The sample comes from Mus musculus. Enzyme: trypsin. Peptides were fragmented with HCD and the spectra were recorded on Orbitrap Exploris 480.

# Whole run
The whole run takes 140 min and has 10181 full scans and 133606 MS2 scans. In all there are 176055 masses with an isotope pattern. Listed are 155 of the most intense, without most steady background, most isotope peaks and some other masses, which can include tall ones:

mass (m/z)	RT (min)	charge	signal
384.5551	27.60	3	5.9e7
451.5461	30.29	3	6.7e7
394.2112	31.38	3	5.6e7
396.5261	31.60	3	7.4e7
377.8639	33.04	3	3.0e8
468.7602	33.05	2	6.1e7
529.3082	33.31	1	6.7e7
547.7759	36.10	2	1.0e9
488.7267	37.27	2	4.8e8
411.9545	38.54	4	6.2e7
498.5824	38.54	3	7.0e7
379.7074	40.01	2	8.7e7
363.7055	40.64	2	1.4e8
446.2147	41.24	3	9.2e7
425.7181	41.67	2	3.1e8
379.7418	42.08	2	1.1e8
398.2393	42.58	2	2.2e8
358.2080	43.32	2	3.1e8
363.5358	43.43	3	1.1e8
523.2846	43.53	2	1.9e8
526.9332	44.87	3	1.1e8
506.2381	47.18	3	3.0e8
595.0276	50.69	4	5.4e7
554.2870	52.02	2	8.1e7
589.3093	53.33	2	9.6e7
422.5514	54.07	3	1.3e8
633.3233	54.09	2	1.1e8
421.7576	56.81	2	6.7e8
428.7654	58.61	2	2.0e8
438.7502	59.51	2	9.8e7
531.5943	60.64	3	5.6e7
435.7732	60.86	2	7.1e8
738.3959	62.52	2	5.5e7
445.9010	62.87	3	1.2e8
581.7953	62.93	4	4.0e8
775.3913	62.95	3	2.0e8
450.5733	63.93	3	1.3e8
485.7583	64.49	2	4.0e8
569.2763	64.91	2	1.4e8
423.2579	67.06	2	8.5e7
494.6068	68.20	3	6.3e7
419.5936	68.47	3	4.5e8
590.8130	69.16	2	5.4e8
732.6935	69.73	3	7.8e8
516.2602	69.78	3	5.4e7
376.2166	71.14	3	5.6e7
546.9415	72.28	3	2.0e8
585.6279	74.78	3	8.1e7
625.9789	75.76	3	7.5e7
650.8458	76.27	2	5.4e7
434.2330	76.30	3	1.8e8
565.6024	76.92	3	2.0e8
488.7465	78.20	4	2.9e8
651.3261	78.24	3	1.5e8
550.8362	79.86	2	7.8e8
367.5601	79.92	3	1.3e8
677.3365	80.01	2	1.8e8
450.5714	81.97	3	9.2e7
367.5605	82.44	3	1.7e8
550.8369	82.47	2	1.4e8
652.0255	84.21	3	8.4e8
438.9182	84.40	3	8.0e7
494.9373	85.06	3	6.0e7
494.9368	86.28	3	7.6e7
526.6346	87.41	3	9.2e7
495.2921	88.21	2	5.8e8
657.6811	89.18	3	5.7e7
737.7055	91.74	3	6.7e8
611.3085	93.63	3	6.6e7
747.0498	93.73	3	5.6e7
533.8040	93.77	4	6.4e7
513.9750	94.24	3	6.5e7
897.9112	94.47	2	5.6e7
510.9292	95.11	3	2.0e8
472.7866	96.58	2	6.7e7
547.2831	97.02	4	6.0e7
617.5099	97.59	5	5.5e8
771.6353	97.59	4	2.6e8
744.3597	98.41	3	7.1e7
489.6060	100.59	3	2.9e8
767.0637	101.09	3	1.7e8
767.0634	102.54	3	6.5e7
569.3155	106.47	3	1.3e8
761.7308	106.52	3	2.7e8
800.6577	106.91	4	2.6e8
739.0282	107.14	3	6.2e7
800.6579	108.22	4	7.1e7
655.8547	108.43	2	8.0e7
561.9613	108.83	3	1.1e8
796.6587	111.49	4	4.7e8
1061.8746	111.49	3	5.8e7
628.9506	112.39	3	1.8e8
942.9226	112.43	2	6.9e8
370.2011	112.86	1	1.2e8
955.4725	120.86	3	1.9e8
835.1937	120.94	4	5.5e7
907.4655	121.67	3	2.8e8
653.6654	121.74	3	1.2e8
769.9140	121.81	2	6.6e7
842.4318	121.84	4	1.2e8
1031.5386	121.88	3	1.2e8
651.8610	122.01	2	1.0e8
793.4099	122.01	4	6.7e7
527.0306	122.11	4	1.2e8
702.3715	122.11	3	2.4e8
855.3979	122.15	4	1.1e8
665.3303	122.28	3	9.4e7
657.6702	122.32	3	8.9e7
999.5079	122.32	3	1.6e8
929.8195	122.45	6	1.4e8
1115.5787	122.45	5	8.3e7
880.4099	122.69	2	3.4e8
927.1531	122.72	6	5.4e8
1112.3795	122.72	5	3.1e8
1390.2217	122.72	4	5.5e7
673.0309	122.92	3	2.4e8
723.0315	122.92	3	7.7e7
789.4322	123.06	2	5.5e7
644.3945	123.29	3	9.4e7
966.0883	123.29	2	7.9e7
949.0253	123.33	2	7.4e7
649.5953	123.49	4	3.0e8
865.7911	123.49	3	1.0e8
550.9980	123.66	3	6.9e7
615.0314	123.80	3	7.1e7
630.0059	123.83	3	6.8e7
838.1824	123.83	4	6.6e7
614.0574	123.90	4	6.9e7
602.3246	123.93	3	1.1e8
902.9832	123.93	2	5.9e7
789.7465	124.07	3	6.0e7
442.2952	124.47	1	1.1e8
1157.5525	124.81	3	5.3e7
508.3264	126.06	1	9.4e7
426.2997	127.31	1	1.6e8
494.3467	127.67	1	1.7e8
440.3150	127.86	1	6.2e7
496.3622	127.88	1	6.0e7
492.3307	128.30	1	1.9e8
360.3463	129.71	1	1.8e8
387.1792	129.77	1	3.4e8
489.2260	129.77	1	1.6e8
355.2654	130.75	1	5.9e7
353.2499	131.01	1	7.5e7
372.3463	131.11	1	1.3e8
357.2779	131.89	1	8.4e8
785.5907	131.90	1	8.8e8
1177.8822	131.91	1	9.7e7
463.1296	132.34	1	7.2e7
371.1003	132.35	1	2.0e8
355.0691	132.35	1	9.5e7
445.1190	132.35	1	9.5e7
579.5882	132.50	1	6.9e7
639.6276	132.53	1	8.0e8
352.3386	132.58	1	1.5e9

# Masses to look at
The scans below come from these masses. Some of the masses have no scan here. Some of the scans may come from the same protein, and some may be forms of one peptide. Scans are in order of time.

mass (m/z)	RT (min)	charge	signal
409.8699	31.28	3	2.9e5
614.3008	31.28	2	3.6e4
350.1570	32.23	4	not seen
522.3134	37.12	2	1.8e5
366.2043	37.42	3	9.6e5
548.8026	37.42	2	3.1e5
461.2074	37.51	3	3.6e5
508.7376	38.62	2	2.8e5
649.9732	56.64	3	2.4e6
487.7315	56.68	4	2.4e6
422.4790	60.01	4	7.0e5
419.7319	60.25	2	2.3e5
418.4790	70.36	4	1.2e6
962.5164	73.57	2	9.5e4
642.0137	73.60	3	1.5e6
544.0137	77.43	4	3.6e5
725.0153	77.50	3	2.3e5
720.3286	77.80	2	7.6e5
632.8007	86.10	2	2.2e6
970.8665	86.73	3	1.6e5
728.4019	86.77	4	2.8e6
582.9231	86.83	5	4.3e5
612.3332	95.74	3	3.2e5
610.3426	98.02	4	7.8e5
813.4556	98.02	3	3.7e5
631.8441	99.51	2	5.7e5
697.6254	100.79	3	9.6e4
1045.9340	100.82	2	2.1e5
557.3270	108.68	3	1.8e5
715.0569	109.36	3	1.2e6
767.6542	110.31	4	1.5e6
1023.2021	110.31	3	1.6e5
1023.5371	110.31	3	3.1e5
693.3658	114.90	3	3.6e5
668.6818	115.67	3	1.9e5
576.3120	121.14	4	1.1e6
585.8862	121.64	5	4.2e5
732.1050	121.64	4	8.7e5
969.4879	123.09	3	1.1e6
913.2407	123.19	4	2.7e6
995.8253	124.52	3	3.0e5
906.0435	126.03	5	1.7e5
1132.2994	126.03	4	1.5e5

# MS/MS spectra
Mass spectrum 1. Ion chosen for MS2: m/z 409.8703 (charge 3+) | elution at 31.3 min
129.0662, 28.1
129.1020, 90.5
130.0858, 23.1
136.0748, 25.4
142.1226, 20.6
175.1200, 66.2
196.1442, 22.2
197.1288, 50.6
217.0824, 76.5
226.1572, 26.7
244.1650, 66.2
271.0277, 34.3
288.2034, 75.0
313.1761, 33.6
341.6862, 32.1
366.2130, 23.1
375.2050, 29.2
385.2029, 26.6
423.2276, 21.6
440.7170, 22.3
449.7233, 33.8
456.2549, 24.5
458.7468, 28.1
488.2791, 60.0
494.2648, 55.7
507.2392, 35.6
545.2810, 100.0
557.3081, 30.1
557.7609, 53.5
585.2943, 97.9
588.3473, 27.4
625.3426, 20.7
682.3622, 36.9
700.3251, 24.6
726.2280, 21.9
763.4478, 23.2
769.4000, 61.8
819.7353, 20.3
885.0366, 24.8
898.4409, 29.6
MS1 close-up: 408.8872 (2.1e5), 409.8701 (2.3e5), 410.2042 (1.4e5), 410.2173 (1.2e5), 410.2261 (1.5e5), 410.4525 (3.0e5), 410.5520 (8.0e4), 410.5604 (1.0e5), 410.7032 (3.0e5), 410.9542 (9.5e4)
Likeliest peptide: ITDESGHLAER
Match probability: 99%
Source protein: YLP motif-containing protein 1 (Ylpm1, Q9R0I7)
Marked peaks: 175.1200 y1, 197.1288 b2-H2O, 313.1761 y5^2, 341.6862 y6^2, 375.2050 y3, 385.2029 y7^2, 440.7170 y8-H2O^2, 449.7233 y8^2, 488.2791 y4, 507.2392 y9^2, 557.7609 y10^2, 625.3426 y5, 682.3622 y6, 769.4000 y7, 898.4409 y8

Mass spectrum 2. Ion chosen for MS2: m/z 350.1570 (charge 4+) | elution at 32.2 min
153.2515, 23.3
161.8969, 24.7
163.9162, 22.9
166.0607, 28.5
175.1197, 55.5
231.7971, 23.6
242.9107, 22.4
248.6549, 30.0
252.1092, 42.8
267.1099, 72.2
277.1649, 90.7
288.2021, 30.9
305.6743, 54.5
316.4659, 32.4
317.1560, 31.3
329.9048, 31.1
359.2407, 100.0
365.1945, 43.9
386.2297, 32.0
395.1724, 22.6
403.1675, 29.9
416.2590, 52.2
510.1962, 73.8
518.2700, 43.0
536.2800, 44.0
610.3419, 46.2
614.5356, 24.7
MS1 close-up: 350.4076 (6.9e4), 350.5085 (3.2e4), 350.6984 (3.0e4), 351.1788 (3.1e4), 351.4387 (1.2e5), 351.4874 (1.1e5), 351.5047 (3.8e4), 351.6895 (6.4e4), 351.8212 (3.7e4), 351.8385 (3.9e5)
Likeliest peptide: HEAGDMM(+15.99)GGHAIR
Match probability: 55%
Alternatives: HEAGDM(+15.99)MGGHAIR (confidence 45%)
Too few site-determining ions to place the modification firmly.
Source protein: Cathepsin B (Ctsb, P10605)
Marked peaks (best match): 175.1197 y1, 248.6549 y4^2, 252.1092 internal GGH, 267.1099 b2, 277.1649 y5^2, 288.2021 y2, 305.6743 y6^2, 359.2407 y3, 395.1724 b4, 510.1962 b5, 610.3419 y6

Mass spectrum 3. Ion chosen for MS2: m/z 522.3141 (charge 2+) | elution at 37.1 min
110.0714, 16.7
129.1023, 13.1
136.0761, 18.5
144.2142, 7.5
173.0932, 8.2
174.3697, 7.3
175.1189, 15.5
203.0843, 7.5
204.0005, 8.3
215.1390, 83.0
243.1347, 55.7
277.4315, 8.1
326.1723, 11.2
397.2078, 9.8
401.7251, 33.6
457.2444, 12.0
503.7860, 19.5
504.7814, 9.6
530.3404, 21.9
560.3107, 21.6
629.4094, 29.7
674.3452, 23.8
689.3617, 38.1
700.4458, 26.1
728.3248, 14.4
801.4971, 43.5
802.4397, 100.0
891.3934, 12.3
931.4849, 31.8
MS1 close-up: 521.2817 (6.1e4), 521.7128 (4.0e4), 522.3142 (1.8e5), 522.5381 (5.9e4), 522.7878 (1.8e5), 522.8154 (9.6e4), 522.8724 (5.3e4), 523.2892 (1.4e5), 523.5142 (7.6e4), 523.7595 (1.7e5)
Likeliest peptide: ELTAVVQKR
Match probability: 99%
Source protein: Small ribosomal subunit protein uS3 (Rps3, P62908)
Marked peaks: 173.0932 internal TA, 175.1189 y1, 215.1390 a2, 243.1347 b2, 326.1723 b3-H2O, 397.2078 b4-H2O, 530.3404 y4, 629.4094 y5, 700.4458 y6, 801.4971 y7

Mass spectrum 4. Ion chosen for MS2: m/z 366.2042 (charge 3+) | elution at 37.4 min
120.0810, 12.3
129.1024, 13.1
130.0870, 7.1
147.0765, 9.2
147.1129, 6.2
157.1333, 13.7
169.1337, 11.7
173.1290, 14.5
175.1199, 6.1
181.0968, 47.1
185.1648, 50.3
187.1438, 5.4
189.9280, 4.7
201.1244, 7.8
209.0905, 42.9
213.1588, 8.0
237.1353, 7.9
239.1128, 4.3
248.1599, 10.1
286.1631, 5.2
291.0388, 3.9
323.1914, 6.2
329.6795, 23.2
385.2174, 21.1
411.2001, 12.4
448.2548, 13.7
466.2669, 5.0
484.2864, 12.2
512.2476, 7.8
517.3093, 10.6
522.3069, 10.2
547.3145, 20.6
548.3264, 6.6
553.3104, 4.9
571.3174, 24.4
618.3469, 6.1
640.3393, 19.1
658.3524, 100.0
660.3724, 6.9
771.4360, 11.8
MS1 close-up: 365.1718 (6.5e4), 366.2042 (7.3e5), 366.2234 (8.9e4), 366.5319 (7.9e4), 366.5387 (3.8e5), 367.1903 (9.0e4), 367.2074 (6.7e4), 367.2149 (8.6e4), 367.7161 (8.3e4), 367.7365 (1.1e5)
Likeliest peptide: EPVISSVHTK
Match probability: 99%
Source protein: P2X purinoceptor 7 (P2rx7, Q9Z1M0)
Marked peaks: 129.1024 y1-H2O, 130.0870 y1-NH3, 147.1129 y1, 173.1290 internal IS-CO, 185.1648 internal VI-CO, 201.1244 internal IS, 209.0905 b2-H2O, 213.1588 internal VI, 237.1353 internal VH, 239.1128 internal HT, 248.1599 y2, 286.1631 y5^2, 323.1914 y9^3, 329.6795 y6^2, 385.2174 y3, 411.2001 internal SSVH, 484.2864 y4, 553.3104 y5-H2O, 571.3174 y5, 640.3393 y6-H2O, 658.3524 y6, 771.4360 y7

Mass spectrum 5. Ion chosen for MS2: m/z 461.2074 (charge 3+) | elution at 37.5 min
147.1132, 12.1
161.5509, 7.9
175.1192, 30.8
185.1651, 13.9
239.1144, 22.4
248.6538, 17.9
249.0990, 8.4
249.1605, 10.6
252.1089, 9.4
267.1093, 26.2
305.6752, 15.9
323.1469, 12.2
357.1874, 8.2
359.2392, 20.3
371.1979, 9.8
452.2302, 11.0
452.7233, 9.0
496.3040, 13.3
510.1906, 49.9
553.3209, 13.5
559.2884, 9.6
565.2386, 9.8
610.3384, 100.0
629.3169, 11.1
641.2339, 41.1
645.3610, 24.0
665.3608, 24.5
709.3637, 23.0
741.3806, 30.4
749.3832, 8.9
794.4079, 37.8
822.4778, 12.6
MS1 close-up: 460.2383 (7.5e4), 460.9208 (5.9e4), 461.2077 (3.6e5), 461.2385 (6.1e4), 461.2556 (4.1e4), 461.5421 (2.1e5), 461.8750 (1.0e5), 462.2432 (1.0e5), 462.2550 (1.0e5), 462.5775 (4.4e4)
Likeliest peptide: HEAGDMMGGHAIR
Match probability: 99%
Source protein: Cathepsin B (Ctsb, P10605)
Marked peaks: 175.1192 y1, 239.1144 a2, 248.6538 y4^2, 249.0990 b2-H2O, 252.1089 internal GGH, 267.1093 b2, 305.6752 y6^2, 323.1469 internal GGHA, 359.2392 y3, 371.1979 y7^2, 496.3040 y4, 510.1906 b5, 553.3209 y5, 610.3384 y6, 641.2339 b6, 741.3806 y7

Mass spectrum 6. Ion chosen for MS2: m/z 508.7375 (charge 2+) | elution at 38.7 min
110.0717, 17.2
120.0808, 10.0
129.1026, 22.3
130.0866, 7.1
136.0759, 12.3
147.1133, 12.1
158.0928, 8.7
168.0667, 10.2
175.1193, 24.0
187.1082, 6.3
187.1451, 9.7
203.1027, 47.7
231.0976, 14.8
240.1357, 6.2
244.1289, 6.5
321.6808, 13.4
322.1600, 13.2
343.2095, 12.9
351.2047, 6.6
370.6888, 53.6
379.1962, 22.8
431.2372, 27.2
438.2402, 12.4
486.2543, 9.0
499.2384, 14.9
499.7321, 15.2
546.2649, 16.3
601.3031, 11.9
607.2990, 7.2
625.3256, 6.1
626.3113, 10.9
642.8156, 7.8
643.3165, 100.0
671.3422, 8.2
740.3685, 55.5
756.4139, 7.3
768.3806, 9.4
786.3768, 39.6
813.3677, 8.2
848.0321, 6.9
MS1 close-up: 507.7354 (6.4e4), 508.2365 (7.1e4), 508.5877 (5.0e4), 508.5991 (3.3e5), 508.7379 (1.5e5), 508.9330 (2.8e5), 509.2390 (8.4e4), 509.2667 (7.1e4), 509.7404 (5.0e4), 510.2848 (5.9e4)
Likeliest peptide: TEGQYSGFK
Match probability: 99%
Source protein: P2X purinoceptor 7 (P2rx7, Q9Z1M0)
Marked peaks: 120.0808 F immonium, 129.1026 y1-H2O, 130.0866 y1-NH3, 136.0759 Y immonium, 147.1133 y1, 203.1027 a2, 231.0976 b2, 351.2047 y3, 438.2402 y4, 499.7321 p-H2O^2, 601.3031 y5, 768.3806 y7-H2O, 786.3768 y7

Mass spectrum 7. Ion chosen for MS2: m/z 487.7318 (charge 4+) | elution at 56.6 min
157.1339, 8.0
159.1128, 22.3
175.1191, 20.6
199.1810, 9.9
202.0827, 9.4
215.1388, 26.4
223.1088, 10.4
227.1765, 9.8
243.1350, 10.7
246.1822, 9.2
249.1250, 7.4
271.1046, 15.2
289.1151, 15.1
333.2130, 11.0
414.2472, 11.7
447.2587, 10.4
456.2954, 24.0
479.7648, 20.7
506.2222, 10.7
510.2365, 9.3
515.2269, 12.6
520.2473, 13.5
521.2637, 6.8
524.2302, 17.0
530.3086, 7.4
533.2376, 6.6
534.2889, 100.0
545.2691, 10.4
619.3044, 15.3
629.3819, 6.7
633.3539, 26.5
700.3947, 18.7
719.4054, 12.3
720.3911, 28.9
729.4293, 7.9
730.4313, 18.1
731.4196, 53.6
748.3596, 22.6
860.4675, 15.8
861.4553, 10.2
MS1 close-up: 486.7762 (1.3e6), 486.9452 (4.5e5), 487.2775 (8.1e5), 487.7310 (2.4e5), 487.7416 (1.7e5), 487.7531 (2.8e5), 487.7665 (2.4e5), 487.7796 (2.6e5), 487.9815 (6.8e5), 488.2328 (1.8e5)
Likeliest peptide: EDKHFGYTSYSVSNSVK
Match probability: 99%
Source protein: Cathepsin B (Ctsb, P10605)
Marked peaks: 246.1822 y2, 271.1046 internal SNS-H2O, 289.1151 internal SNS, 333.2130 y3, 447.2587 y4, 510.2365 b4, 524.2302 b9-H2O^2, 533.2376 b9^2, 534.2889 y5, 633.3539 y6, 720.3911 y7

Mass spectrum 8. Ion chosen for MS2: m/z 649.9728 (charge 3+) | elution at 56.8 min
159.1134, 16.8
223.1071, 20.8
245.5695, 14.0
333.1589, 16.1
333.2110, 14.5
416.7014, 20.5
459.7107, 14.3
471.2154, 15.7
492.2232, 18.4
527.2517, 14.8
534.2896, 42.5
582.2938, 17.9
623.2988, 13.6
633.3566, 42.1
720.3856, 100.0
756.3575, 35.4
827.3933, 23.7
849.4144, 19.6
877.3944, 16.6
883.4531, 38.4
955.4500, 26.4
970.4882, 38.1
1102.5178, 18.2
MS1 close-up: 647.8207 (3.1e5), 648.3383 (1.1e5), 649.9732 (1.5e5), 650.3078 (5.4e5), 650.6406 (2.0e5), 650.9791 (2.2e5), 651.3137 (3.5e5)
Same neutral mass as scan 7, at another charge and at about the same time. The peaks in common include that scan's y3, y5, y6 and y7.
Likeliest peptide: EDKHFGYTSYSVSNSVK
Match probability: 90%
Source protein: Cathepsin B (Ctsb, P10605)
Marked peaks: 333.2110 y3, 492.2232 b4-H2O, 534.2896 y5, 633.3566 y6, 720.3856 y7, 877.3944 b7, 883.4531 y8, 970.4882 y9

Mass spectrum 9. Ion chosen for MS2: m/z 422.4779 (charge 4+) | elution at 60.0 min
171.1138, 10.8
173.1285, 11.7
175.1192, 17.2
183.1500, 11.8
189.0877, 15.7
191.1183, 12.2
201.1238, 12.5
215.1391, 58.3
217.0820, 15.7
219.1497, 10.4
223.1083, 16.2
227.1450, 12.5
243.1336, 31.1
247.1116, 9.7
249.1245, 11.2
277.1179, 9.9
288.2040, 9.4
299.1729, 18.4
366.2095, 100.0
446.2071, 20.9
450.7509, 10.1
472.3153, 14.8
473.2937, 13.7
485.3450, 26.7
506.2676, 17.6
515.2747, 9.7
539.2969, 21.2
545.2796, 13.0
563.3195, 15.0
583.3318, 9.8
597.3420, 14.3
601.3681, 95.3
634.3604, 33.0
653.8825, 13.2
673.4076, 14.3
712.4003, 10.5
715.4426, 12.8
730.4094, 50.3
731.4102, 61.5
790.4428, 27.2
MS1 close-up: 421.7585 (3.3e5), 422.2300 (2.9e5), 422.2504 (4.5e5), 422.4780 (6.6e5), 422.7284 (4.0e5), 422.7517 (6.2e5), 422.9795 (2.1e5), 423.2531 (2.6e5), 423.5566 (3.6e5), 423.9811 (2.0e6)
Likeliest peptide: LGQM(+15.99)VLEYDHPLKK
Match probability: 90%
Source protein: Nck-associated protein 1-like (Nckap1l, Q8K1X4)
Marked peaks: 171.1138 b2, 299.1729 b3, 446.2071 b4, 450.7509 y7^2, 485.3450 y4, 506.2676 y12^3, 515.2747 y8^2, 545.2796 b5

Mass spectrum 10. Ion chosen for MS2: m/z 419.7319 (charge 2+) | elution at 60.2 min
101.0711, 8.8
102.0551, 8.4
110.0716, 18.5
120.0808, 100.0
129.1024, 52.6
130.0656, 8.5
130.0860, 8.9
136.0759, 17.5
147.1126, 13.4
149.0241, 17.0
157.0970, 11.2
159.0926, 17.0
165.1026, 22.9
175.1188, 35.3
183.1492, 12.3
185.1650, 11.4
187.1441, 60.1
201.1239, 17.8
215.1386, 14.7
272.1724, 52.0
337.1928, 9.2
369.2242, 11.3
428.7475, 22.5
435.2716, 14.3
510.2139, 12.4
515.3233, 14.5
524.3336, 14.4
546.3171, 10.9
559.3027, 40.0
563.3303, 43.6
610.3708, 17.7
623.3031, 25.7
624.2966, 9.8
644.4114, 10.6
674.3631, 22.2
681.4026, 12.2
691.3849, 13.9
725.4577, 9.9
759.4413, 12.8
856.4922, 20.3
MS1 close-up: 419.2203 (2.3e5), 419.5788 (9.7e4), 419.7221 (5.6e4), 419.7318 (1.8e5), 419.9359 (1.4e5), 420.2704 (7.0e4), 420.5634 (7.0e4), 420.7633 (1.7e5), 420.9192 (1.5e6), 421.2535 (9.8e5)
Likeliest peptide: no peptide assigned

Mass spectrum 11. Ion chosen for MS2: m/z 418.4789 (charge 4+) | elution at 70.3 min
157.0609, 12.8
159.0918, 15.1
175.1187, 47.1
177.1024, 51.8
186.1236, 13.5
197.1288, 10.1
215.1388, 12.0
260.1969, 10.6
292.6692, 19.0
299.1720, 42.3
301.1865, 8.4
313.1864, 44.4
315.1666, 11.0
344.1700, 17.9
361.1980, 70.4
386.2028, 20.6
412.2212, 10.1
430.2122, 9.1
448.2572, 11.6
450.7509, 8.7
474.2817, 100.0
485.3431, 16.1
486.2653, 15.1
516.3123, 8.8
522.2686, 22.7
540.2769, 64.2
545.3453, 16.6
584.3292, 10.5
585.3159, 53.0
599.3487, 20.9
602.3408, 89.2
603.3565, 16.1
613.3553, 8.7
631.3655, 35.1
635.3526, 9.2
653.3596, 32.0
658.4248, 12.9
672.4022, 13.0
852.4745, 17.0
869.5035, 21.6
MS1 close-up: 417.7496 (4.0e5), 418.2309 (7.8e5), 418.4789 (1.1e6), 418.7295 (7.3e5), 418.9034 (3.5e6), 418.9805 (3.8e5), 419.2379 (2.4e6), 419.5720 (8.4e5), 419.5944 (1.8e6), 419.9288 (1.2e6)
Relative to scan 9, the neutral mass is about 16.00 Da lighter. The peaks in common include scan 9's b3, y4 and y7^2. Moved by the same mass: scan 9's b4 to 430.2122.
Likeliest peptide: LGQMVLEYDHPLKK
Match probability: 90%
Source protein: Nck-associated protein 1-like (Nckap1l, Q8K1X4)
Marked peaks: 299.1720 b3, 430.2122 b4, 450.7509 y7^2, 485.3431 y4
Probable co-eluting peptide: AGKEPGLQIWR (3+, m/z 418.90): 175.1187 y1, 361.1980 y2, 386.2028 b4, 474.2817 y3, 540.2769 b6, 602.3408 y4, 653.3596 b7, 869.5035 y7

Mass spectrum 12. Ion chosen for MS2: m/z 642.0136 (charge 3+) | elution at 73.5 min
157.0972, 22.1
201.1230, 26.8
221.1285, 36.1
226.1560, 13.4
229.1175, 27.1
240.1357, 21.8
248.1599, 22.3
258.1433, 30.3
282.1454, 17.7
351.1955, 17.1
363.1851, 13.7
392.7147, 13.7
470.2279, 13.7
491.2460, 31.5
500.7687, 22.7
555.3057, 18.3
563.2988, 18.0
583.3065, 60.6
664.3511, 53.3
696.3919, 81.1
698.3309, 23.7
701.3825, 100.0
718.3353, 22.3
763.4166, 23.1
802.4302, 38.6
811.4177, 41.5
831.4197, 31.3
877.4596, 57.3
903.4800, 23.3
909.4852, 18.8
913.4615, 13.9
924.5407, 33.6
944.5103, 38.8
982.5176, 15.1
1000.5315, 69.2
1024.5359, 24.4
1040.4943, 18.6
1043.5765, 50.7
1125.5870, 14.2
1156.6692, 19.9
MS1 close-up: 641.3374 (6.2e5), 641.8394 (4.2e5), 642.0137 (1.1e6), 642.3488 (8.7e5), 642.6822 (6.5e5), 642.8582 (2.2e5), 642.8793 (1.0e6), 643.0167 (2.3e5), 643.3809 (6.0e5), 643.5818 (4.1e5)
Likeliest peptide: VEPKDEILPTTPISEQK
Match probability: 99%
Source protein: Small ribosomal subunit protein uS3 (Rps3, P62908)
Marked peaks: 201.1230 a2, 229.1175 b2, 258.1433 y2-NH3, 351.1955 y6^2, 392.7147 y7-H2O^2, 470.2279 internal EPKD, 491.2460 y4, 500.7687 y9^2, 583.3065 internal PKDEI, 696.3919 internal PKDEIL, 698.3309 b6, 701.3825 y6, 802.4302 y7, 811.4177 b7, 903.4800 y8, 982.5176 y9-H2O, 1000.5315 y9

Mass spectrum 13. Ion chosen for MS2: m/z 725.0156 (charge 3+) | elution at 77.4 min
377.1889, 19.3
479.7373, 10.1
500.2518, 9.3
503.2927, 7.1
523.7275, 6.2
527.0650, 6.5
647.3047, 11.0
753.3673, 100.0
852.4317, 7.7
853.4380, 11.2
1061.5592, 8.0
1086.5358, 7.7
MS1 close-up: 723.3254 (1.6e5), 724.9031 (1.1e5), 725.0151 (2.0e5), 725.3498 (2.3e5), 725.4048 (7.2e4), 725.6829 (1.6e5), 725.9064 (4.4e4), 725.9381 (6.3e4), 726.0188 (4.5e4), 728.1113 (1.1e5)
Likeliest peptide: RLDDKNTDESFVPGYNFR
Match probability: 90%
Source protein: P2X purinoceptor 7 (P2rx7, Q9Z1M0)
Marked peaks: 377.1889 y6^2, 479.7373 b8^2, 500.2518 b4, 753.3673 y6, 852.4317 y7, 1086.5358 y9

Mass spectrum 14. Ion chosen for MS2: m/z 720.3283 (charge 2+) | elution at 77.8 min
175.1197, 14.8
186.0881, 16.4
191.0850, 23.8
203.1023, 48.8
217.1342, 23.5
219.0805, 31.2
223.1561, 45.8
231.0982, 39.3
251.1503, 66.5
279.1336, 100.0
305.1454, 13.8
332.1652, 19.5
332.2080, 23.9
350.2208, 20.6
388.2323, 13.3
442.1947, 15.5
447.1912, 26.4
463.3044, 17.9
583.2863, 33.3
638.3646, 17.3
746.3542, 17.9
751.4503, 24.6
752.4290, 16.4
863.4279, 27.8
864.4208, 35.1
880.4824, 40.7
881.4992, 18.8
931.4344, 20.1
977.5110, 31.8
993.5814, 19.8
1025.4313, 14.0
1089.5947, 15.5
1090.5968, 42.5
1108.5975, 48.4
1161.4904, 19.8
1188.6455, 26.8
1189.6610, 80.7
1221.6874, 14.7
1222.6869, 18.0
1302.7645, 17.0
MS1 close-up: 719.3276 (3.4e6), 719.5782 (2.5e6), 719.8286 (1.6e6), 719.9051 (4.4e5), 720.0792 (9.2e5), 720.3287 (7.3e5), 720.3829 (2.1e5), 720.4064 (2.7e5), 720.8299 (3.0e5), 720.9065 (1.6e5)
Likeliest peptide: TEGQYSGFKYPY
Match probability: 90%
Source protein: P2X purinoceptor 7 (P2rx7, Q9Z1M0)
Marked peaks: 203.1023 a2, 231.0982 b2, 279.1336 y2, 442.1947 y3
Probable co-eluting peptide: M(+15.99)ALDIEIATYRK (2+, m/z 720.38): 219.0805 b2, 332.1652 b3, 447.1912 b4, 638.3646 y5, 751.4503 y6, 880.4824 y7, 1108.5975 y9, 1221.6874 y10

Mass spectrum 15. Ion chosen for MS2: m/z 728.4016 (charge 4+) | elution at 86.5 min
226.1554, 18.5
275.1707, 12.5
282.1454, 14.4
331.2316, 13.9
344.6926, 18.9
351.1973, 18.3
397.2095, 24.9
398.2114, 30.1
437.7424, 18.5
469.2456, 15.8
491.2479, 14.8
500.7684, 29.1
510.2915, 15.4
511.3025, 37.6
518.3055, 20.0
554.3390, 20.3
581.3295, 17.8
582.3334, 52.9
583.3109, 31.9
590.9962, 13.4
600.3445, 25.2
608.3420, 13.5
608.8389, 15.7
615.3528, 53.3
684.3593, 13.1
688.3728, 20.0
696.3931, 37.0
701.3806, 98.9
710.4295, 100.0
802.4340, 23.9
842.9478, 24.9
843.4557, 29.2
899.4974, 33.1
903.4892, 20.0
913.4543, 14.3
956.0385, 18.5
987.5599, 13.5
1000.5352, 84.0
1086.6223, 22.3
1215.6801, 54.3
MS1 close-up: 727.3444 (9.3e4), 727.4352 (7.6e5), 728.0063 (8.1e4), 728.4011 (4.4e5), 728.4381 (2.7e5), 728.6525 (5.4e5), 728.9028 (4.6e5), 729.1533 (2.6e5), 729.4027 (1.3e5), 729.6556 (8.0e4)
Against scan 12, the neutral mass is about 986.56 Da heavier. The peaks in common include scan 12's y4, y6, y6^2, y7, y8, y9 and y9^2. Moved by the same mass: that scan's b2 to 1215.6801 (b11 here).
Likeliest peptide: KPLPDHVSIVEPKDEILPTTPISEQK
Match probability: 99%
Source protein: Small ribosomal subunit protein uS3 (Rps3, P62908)
Marked peaks: 226.1554 b2, 275.1707 y2, 344.6926 b6^2, 351.1973 y6^2, 397.2095 internal PTTP, 437.7424 b8^2, 491.2479 y4, 500.7684 y9^2, 510.2915 internal PTTPI, 583.3109 internal PKDEI, 608.3420 b11^2, 608.8389 b11^2 M+1, 684.3593 y6-NH3, 688.3728 b6, 696.3931 internal PKDEIL, 701.3806 y6, 802.4340 y7, 842.9478 b15^2, 843.4557 b15^2 M+1, 899.4974 b16^2, 903.4892 y8, 956.0385 b17^2, 987.5599 b9, 1000.5352 y9, 1086.6223 b10, 1215.6801 b11

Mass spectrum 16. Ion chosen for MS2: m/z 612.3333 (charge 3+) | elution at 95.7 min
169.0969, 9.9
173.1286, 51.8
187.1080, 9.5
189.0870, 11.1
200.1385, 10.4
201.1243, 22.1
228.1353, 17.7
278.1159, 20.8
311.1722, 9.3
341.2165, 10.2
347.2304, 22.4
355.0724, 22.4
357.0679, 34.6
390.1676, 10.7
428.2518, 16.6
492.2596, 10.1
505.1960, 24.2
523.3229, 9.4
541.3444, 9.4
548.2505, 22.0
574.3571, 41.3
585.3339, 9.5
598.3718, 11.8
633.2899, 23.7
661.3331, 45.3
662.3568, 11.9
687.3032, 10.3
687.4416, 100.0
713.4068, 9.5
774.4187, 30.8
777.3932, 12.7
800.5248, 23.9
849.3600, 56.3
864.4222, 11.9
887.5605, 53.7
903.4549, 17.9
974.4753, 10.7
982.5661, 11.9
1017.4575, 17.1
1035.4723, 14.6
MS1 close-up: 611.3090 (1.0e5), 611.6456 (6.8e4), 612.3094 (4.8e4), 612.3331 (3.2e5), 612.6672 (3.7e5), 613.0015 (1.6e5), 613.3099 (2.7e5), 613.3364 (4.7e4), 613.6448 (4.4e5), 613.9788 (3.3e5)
Likeliest peptide: TDKPYEDVSIINITVK
Match probability: 90%
Source protein: Peptidylprolyl isomerase domain and WD repeat-containing protein 1 (Ppwd1, Q8CEC6)
Marked peaks: 189.0870 a2, 341.2165 internal IIN, 347.2304 y3, 390.1676 internal PYE, 428.2518 internal SIIN, 505.1960 internal PYED, 574.3571 y5, 687.4416 y6, 800.5248 y7, 849.3600 b7, 887.5605 y8, 1017.4575 b9-H2O, 1035.4723 b9
Probable co-eluting peptide: RFDEILEASDGIM(+15.99)VAR (3+, m/z 613.31): 492.2596 y4, 548.2505 b4, 661.3331 b5, 774.4187 b6, 777.3932 y7, 864.4222 y8, 903.4549 b7

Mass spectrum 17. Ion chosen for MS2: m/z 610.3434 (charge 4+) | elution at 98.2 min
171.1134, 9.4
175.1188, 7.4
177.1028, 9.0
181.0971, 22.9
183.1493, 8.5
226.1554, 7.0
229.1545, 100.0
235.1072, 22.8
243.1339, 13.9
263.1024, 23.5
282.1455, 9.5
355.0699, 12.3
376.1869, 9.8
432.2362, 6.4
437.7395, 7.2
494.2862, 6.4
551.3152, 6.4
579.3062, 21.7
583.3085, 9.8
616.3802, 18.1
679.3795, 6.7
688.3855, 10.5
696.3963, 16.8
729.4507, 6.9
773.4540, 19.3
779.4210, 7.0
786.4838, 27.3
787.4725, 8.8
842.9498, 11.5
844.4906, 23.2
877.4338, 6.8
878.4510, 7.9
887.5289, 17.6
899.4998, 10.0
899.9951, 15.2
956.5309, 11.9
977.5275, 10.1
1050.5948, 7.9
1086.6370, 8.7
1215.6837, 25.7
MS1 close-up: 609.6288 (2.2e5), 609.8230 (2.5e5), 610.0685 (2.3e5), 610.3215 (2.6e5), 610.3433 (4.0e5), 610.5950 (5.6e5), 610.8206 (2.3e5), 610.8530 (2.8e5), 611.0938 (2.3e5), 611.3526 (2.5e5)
Against scan 15, the neutral mass is about 472.23 Da lighter. Recurring here: scan 15's b2, b6, b8^2, b10, b11, b15^2 and b16^2. Moved by the same mass: scan 15's y6 to 229.1545 (y2 here).
Likeliest peptide: KPLPDHVSIVEPKDEILPTTPI
Match probability: 90%
Source protein: Small ribosomal subunit protein uS3 (Rps3, P62908)
Marked peaks: 226.1554 b2, 229.1545 y2, 437.7395 b8^2, 494.2862 b9^2, 551.3152 b5, 583.3085 internal PKDEI, 688.3855 b6, 696.3963 internal PKDEIL, 842.9498 b15^2, 899.4998 b16^2, 899.9951 b16^2 M+1, 1086.6370 b10, 1215.6837 b11

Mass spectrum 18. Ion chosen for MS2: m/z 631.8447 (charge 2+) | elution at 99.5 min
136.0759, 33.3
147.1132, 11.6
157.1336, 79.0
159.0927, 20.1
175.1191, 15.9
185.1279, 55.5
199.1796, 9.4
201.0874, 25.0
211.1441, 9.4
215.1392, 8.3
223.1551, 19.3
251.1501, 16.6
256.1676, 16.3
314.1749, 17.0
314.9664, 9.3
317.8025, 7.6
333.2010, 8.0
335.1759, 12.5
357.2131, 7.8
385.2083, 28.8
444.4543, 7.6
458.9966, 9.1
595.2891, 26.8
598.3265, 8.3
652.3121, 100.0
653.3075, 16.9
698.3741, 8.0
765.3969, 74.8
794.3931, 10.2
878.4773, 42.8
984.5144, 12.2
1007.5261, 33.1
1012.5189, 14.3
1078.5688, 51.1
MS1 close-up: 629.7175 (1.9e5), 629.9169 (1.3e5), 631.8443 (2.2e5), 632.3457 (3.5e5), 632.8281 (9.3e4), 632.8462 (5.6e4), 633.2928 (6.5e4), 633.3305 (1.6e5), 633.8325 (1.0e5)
Likeliest peptide: ALAEILGPYGMK
Match probability: 99%
Source protein: Nck-associated protein 1-like (Nckap1l, Q8K1X4)
Marked peaks: 136.0759 Y immonium, 147.1132 y1, 157.1336 a2, 185.1279 b2, 201.0874 internal AE, 256.1676 b3, 335.1759 y3, 357.2131 a4, 385.2083 b4, 595.2891 y5, 652.3121 y6, 765.3969 y7, 878.4773 y8, 1007.5261 y9, 1078.5688 y10

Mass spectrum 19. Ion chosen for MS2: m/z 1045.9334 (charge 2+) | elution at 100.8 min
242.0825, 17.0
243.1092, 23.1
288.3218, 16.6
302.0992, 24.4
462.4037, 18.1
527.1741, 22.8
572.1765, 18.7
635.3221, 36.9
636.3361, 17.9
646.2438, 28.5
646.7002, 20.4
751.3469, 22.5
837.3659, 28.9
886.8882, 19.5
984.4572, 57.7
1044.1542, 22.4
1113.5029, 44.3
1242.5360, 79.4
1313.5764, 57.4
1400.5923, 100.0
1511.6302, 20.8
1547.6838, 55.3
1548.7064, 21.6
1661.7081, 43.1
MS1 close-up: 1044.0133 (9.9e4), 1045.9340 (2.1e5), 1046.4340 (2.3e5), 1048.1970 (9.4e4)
Likeliest peptide: DGEQNFSAEEFSDISEMR
Match probability: 99%
Source protein: Nck-associated protein 1-like (Nckap1l, Q8K1X4)
Marked peaks: 243.1092 internal QN, 302.0992 b3, 527.1741 b5-NH3, 635.3221 y5, 837.3659 y7, 886.8882 y15-NH3^2, 984.4572 y8, 1113.5029 y9, 1242.5360 y10, 1313.5764 y11, 1400.5923 y12, 1547.6838 y13, 1661.7081 y14

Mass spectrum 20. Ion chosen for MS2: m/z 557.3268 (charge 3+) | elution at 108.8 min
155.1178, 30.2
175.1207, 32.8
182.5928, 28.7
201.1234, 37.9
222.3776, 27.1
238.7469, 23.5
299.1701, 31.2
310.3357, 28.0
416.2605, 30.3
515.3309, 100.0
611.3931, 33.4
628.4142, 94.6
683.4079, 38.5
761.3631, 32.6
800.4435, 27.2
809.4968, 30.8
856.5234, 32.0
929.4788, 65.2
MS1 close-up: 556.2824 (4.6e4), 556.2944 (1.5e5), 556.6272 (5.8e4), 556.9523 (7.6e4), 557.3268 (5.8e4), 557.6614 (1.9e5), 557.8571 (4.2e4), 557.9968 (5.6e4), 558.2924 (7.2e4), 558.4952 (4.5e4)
Likeliest peptide: KLVVENMDILVQIR
Match probability: 99%
Source protein: Nck-associated protein 1-like (Nckap1l, Q8K1X4)
Marked peaks: 175.1207 y1, 416.2605 y3, 515.3309 y4, 611.3931 y5-NH3, 628.4142 y5, 683.4079 b6, 856.5234 y7, 929.4788 b8

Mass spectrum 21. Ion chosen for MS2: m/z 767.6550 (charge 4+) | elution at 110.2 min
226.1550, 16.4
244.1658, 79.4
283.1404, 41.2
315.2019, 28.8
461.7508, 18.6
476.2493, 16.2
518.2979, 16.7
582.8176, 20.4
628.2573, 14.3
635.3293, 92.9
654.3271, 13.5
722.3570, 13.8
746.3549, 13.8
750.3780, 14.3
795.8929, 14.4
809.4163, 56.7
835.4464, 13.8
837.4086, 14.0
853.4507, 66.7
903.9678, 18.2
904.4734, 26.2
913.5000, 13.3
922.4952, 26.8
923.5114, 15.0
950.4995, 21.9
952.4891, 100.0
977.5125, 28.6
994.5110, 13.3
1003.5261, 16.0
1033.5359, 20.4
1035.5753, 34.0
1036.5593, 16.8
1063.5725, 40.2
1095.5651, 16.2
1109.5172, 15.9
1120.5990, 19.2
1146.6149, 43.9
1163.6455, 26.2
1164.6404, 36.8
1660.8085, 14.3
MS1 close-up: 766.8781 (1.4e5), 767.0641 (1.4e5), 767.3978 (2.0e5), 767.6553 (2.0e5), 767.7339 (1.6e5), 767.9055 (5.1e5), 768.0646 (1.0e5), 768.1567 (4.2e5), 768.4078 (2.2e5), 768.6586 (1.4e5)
Likeliest peptide: LSLSLHDSPLTPGQSEEIQLLHEEVAPK
Match probability: 90%
Source protein: P2X purinoceptor 7 (P2rx7, Q9Z1M0)
Marked peaks: 226.1550 y2-H2O, 244.1658 y2, 283.1404 internal PGQ, 315.2019 y3, 461.7508 y8^2, 518.2979 y9^2, 582.8176 b11^2, 628.2573 internal PGQSEE, 635.3293 y17^3, 809.4163 y7, 835.4464 b8-H2O, 853.4507 b8, 903.9678 y16^2, 904.4734 y8-H2O, 922.4952 y8, 950.4995 b9, 952.4891 y17^2, 994.5110 y18-NH3^2, 1035.5753 y9, 1063.5725 b10, 1146.6149 b11-H2O, 1163.6455 y10, 1164.6404 b11

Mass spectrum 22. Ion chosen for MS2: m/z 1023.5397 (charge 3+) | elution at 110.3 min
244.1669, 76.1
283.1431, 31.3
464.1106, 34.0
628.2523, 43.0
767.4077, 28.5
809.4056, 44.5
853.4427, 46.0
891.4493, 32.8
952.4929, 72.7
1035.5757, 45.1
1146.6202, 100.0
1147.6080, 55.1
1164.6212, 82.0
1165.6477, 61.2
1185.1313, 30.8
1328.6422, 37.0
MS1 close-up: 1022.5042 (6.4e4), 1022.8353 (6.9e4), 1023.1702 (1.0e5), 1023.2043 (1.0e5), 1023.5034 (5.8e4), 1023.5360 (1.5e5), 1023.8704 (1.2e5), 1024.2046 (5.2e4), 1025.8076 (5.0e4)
Likeliest peptide: LSLSLHDSPLTPGQSEEIQLLHEEVAPK via the M+1 peak
Match probability: 60%
Source protein: P2X purinoceptor 7 (P2rx7, Q9Z1M0), if the peptide is right
Marked peaks: 244.1669 y2, 283.1431 internal PGQ, 767.4077 b15^2, 809.4056 y7, 853.4427 b8, 952.4929 y17^2, 1035.5757 y9, 1146.6202 b11-H2O, 1164.6212 b11

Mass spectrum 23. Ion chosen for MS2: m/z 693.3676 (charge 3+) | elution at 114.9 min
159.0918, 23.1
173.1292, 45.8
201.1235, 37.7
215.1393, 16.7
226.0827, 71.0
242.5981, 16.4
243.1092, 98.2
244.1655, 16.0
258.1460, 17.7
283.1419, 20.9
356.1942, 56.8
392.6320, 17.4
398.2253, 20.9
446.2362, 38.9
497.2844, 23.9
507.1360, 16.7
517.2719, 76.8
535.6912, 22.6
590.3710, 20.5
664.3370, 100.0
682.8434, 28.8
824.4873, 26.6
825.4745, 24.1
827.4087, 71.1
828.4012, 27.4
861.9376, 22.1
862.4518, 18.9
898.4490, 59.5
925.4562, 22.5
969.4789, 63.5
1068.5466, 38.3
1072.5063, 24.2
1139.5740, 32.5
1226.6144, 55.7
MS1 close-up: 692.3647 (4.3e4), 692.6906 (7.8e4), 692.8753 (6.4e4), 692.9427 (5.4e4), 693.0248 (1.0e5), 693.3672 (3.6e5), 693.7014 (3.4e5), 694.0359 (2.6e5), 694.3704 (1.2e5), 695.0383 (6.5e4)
Likeliest peptide: NQLVLFHSAVAAYFAGNQK
Match probability: 99%
Source protein: Arfaptin-1 (Arfip1, G5E8V9)
Marked peaks: 226.0827 b2-NH3, 243.1092 b2, 258.1460 y2-NH3, 356.1942 b3, 446.2362 y4, 497.2844 internal VLFH, 517.2719 y5, 664.3370 y6, 827.4087 y7, 861.9376 y16^2, 898.4490 y8, 969.4789 y9, 1068.5466 y10, 1139.5740 y11, 1226.6144 y12

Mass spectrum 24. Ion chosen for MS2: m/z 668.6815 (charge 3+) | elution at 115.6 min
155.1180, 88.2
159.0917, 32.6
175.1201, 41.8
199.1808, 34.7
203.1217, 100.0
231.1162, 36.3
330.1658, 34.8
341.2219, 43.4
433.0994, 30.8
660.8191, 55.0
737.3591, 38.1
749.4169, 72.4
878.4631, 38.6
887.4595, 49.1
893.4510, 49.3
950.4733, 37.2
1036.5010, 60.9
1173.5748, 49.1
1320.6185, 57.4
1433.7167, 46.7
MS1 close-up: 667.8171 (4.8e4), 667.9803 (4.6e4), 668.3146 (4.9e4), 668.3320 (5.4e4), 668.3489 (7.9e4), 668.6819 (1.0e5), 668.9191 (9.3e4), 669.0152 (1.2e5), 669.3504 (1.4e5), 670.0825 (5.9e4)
Likeliest peptide: VMNLIIFHSQMLDSVEK
Match probability: 90%
Source protein: Nck-associated protein 1-like (Nckap1l, Q8K1X4)
Marked peaks: 203.1217 a2, 231.1162 b2, 341.2219 internal NLI, 660.8191 y11^2, 878.4631 y15-H2O^2, 887.4595 y15^2, 1036.5010 y9, 1173.5748 y10, 1320.6185 y11, 1433.7167 y12

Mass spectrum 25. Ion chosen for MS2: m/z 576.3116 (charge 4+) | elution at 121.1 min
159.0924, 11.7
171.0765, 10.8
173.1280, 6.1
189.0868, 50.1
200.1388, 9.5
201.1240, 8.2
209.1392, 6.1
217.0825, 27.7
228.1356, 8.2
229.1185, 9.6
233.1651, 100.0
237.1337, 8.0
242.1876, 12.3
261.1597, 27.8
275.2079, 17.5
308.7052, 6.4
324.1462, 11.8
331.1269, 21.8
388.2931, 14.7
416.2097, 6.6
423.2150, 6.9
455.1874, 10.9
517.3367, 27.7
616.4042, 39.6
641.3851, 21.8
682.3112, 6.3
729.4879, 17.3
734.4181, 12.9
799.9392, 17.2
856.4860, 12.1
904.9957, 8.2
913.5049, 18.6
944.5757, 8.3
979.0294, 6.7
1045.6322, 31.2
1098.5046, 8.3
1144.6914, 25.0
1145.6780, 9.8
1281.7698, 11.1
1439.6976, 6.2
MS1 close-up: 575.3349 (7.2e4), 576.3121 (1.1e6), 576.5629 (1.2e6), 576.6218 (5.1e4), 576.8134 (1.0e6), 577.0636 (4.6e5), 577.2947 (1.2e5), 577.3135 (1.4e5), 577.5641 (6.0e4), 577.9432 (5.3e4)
Likeliest peptide: FLSENLMWHVTSQIVELKK
Match probability: 99%
Source protein: Nck-associated protein 1-like (Nckap1l, Q8K1X4)
Marked peaks: 159.0924 W immonium, 171.0765 internal TS-H2O, 173.1280 internal LS-CO, 189.0868 internal TS, 200.1388 internal NL-CO, 201.1240 internal LS, 209.1392 internal HV-CO, 217.0825 internal SE, 228.1356 internal NL, 229.1185 internal VE, 233.1651 a2, 237.1337 internal HV, 242.1876 internal LK, 261.1597 b2, 275.2079 y2, 308.7052 y5^2, 324.1462 internal WH, 331.1269 internal SEN, 388.2931 y3, 423.2150 internal WHV, 455.1874 internal MWH, 517.3367 y4, 616.4042 y5, 641.3851 y11^2, 729.4879 y6, 734.4181 y12^2, 799.9392 y13^2, 856.4860 y14^2, 904.9957 y15-NH3^2, 913.5049 y15^2, 944.5757 y8, 1045.6322 y9, 1144.6914 y10, 1281.7698 y11

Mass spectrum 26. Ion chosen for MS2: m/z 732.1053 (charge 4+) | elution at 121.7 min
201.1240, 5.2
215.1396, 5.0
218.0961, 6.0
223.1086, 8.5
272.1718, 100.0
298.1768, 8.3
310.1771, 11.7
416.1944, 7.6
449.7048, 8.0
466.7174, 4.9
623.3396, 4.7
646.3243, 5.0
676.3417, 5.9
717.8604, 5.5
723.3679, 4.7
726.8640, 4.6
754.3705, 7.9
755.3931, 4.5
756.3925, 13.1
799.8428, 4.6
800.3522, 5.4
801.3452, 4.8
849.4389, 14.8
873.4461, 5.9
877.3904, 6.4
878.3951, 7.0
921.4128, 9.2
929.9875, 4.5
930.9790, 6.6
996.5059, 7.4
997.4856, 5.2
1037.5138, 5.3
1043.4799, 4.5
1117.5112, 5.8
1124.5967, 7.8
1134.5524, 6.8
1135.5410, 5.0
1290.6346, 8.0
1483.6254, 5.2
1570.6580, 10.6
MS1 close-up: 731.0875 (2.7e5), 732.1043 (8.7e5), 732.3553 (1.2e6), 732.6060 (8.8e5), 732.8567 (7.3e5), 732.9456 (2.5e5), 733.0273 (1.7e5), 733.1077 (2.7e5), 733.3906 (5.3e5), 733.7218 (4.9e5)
Likeliest peptide: EDKHFGYTSYSVSNSVKEIMAEIYK
Match probability: 90%
Source protein: Cathepsin B (Ctsb, P10605)
Marked peaks: 310.1771 y2, 623.3396 y5, 754.3705 y6, 756.3925 y13^2, 799.8428 b14-NH3^2, 849.4389 y15^2, 877.3904 b7, 878.3951 b7 M+1, 930.9790 y16^2, 996.5059 y8, 1124.5967 y9, 1483.6254 b13-H2O

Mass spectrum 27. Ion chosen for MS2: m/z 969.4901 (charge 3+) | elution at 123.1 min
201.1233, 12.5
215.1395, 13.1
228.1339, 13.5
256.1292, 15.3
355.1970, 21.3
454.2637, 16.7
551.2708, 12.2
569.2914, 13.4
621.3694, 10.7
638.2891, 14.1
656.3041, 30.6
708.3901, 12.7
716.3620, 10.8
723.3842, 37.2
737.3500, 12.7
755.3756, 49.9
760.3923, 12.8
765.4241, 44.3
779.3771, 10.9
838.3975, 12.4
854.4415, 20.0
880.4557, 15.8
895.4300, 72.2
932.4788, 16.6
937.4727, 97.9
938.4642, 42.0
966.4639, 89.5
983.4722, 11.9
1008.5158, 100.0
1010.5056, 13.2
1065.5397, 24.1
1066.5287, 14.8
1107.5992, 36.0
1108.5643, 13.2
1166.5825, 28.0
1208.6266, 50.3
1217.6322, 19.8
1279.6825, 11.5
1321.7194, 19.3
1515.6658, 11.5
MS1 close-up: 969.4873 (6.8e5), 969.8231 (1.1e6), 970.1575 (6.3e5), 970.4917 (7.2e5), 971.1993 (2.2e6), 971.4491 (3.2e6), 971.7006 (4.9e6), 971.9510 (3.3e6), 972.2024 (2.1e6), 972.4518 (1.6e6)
Likeliest peptide: unknown

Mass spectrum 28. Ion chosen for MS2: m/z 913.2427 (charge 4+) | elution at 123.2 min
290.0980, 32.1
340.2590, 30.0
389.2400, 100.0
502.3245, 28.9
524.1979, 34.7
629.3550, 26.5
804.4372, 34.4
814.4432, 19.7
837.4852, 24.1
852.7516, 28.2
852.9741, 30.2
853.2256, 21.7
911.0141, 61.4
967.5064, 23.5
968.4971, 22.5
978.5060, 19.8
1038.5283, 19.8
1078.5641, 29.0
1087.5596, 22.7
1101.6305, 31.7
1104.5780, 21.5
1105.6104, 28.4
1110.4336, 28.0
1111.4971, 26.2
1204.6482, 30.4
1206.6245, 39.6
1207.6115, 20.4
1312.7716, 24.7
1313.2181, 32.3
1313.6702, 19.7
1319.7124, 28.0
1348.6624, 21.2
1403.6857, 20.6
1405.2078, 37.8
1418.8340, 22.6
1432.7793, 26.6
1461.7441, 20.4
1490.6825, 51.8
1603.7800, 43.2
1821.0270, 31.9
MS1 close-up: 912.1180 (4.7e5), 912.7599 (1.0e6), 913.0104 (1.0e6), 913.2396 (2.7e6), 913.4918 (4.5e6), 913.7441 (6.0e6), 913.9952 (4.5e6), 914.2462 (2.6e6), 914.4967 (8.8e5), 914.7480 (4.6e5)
Likeliest peptide: LIISSDYAYGATGHPGIIPPHATLVFDVELLKLE
Match probability: 60%
Source protein: Peptidyl-prolyl cis-trans isomerase FKBP1A (Fkbp1a, P26883), if the peptide is right
Marked peaks: 290.0980 internal SSD, 340.2590 b3, 389.2400 y3, 502.3245 y4, 629.3550 b6, 911.0141 y16^2, 1105.6104 y9, 1418.8340 y12, 1603.7800 b16, 1821.0270 y16

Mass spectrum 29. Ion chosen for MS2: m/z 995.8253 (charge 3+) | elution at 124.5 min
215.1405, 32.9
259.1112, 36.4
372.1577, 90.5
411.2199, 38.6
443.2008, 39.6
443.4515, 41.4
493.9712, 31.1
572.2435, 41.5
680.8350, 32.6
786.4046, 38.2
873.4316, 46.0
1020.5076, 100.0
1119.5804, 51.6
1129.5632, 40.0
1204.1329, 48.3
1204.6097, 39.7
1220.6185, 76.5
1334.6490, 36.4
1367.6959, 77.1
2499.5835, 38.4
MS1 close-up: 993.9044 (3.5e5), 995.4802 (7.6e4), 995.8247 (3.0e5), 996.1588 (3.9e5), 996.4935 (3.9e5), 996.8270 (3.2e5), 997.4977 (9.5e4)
Likeliest peptide: EIM(+15.99)AEIYKNGPVEGAFTVFSDFLTYK
Match probability: 90%
Source protein: Cathepsin B (Ctsb, P10605)
Marked peaks: 215.1405 a2, 372.1577 b3-H2O, 411.2199 y3, 443.2008 b4-H2O, 572.2435 b5-H2O, 786.4046 y6, 873.4316 y7, 1020.5076 y8, 1119.5804 y9, 1220.6185 y10, 1367.6959 y11

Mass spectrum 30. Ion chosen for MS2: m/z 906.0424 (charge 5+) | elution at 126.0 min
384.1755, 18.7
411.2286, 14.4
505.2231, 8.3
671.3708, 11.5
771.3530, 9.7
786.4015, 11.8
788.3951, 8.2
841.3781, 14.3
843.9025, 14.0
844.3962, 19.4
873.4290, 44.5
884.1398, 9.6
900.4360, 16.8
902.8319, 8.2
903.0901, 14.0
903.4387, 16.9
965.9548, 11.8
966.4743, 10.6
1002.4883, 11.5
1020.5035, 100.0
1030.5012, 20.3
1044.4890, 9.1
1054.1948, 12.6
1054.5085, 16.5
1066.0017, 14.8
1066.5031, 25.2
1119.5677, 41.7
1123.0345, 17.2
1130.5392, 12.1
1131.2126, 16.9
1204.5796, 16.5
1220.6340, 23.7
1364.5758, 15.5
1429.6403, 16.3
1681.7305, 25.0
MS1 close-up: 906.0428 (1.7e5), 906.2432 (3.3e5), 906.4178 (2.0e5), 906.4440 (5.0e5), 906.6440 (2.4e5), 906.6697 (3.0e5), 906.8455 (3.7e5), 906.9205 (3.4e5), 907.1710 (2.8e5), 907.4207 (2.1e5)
Against scan 29, this peptide measures about 1540.72 Da heavier. The peaks in common include scan 29's y3, y6, y7, y8, y9 and y10.
Likeliest peptide: HFGYTSYSVSNSVKEIMAEIYKNGPVEGAFTVFSDFLTYK
Match probability: 90%
Source protein: Cathepsin B (Ctsb, P10605)
Marked peaks: 411.2286 y3, 505.2231 b4, 671.3708 y5, 786.4015 y6, 843.9025 b15^2, 873.4290 y7, 900.4360 b16^2, 965.9548 b17^2, 1002.4883 y8-H2O, 1020.5035 y8, 1066.0017 b19^2, 1066.5031 b19^2 M+1, 1119.5677 y9, 1220.6340 y10, 1429.6403 b13

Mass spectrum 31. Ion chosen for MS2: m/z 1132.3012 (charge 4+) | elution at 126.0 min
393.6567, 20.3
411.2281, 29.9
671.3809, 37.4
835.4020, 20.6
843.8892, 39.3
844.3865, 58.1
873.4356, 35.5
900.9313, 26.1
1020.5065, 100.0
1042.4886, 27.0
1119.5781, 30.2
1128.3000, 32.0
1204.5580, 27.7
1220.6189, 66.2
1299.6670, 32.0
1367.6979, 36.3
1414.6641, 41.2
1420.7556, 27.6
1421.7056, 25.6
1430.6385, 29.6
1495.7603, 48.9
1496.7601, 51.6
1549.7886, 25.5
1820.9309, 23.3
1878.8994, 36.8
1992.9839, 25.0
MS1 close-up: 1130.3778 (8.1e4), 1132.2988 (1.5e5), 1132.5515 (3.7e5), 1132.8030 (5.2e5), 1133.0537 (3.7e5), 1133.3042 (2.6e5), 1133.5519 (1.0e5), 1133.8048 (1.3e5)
The same neutral mass as scan 30, at another charge and at about the same time. The peaks in common include that scan's b15^2, y3, y5, y7, y8, y9 and y10.
Likeliest peptide: HFGYTSYSVSNSVKEIMAEIYKNGPVEGAFTVFSDFLTYK
Match probability: 90%
Source protein: Cathepsin B (Ctsb, P10605)
Marked peaks: 411.2281 y3, 671.3809 y5, 843.8892 b15^2, 844.3865 b15^2 M+1, 873.4356 y7, 1020.5065 y8, 1042.4886 b9, 1119.5781 y9, 1220.6189 y10, 1367.6979 y11, 1421.7056 y12-NH3, 1495.7603 y13, 1496.7601 y13 M+1, 1820.9309 y16, 1992.9839 b36-H2O^2

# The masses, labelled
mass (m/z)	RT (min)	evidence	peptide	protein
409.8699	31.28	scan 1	ITDESGHLAER	Ylpm1
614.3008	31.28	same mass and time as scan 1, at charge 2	ITDESGHLAER	Ylpm1
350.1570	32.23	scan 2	HEAGDMM(+15.99)GGHAIR (site uncertain)	Ctsb
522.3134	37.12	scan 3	ELTAVVQKR	Rps3
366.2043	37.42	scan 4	EPVISSVHTK	P2rx7
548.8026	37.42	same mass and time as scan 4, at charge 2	EPVISSVHTK	P2rx7
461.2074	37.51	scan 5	HEAGDMMGGHAIR	Ctsb
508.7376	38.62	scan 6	TEGQYSGFK	P2rx7
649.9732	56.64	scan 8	EDKHFGYTSYSVSNSVK	Ctsb
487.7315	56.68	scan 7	EDKHFGYTSYSVSNSVK	Ctsb
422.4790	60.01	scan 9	LGQM(+15.99)VLEYDHPLKK	Nckap1l
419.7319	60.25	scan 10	no label	-
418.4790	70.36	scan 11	LGQMVLEYDHPLKK	Nckap1l
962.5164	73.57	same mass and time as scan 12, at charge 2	VEPKDEILPTTPISEQK	Rps3
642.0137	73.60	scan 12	VEPKDEILPTTPISEQK	Rps3
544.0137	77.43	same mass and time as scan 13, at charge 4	RLDDKNTDESFVPGYNFR	P2rx7
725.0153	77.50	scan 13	RLDDKNTDESFVPGYNFR	P2rx7
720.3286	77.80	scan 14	TEGQYSGFKYPY	P2rx7
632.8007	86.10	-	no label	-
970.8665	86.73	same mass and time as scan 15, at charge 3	KPLPDHVSIVEPKDEILPTTPISEQK	Rps3
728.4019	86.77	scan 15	KPLPDHVSIVEPKDEILPTTPISEQK	Rps3
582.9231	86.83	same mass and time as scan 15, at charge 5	KPLPDHVSIVEPKDEILPTTPISEQK	Rps3
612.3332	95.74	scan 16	TDKPYEDVSIINITVK	Ppwd1
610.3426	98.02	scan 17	KPLPDHVSIVEPKDEILPTTPI	Rps3
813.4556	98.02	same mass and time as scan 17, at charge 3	KPLPDHVSIVEPKDEILPTTPI	Rps3
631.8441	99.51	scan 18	ALAEILGPYGMK	Nckap1l
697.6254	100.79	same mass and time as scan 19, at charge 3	DGEQNFSAEEFSDISEMR	Nckap1l
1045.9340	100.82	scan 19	DGEQNFSAEEFSDISEMR	Nckap1l
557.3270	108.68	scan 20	KLVVENMDILVQIR	Nckap1l
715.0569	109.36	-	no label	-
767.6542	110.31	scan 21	LSLSLHDSPLTPGQSEEIQLLHEEVAPK	P2rx7
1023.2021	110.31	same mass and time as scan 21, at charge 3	LSLSLHDSPLTPGQSEEIQLLHEEVAPK	P2rx7
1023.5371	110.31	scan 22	LSLSLHDSPLTPGQSEEIQLLHEEVAPK via the M+1 peak (uncertain)	P2rx7, if the peptide is right
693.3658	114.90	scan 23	NQLVLFHSAVAAYFAGNQK	Arfip1
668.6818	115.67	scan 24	VMNLIIFHSQMLDSVEK	Nckap1l
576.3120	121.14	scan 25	FLSENLMWHVTSQIVELKK	Nckap1l
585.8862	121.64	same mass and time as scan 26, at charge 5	EDKHFGYTSYSVSNSVKEIMAEIYK	Ctsb
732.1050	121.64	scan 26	EDKHFGYTSYSVSNSVKEIMAEIYK	Ctsb
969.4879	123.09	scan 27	no label	-
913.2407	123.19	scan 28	LIISSDYAYGATGHPGIIPPHATLVFDVELLKLE (uncertain)	Fkbp1a, if the peptide is right
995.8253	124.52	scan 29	EIM(+15.99)AEIYKNGPVEGAFTVFSDFLTYK	Ctsb
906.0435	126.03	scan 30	HFGYTSYSVSNSVKEIMAEIYKNGPVEGAFTVFSDFLTYK	Ctsb
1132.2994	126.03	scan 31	HFGYTSYSVSNSVKEIMAEIYKNGPVEGAFTVFSDFLTYK	Ctsb

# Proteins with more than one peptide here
- Scans 2, 5, 7, 8, 26, 29, 30 and 31: 5 peptides of Cathepsin B (Ctsb, P10605). These scans cover residues 221-263 and 269-281 of its 339 residues.
- Scans 3, 12, 15 and 17: 4 peptides of Small ribosomal subunit protein uS3 (Rps3, P62908). These scans cover residues 68-76 and 202-227 of its 243 residues.
- Scans 4, 6, 13, 14 and 21: 5 peptides of P2X purinoceptor 7 (P2rx7, Q9Z1M0). These scans cover residues 55-64, 277-294, 442-469 and 584-595 of its 595 residues. Scan 22 may belong here too.
- Scans 9, 11, 18, 19, 20, 24 and 25: 6 peptides of Nck-associated protein 1-like (Nckap1l, Q8K1X4). These scans cover residues 176-189, 514-530 and 821-882 of its 1134 residues.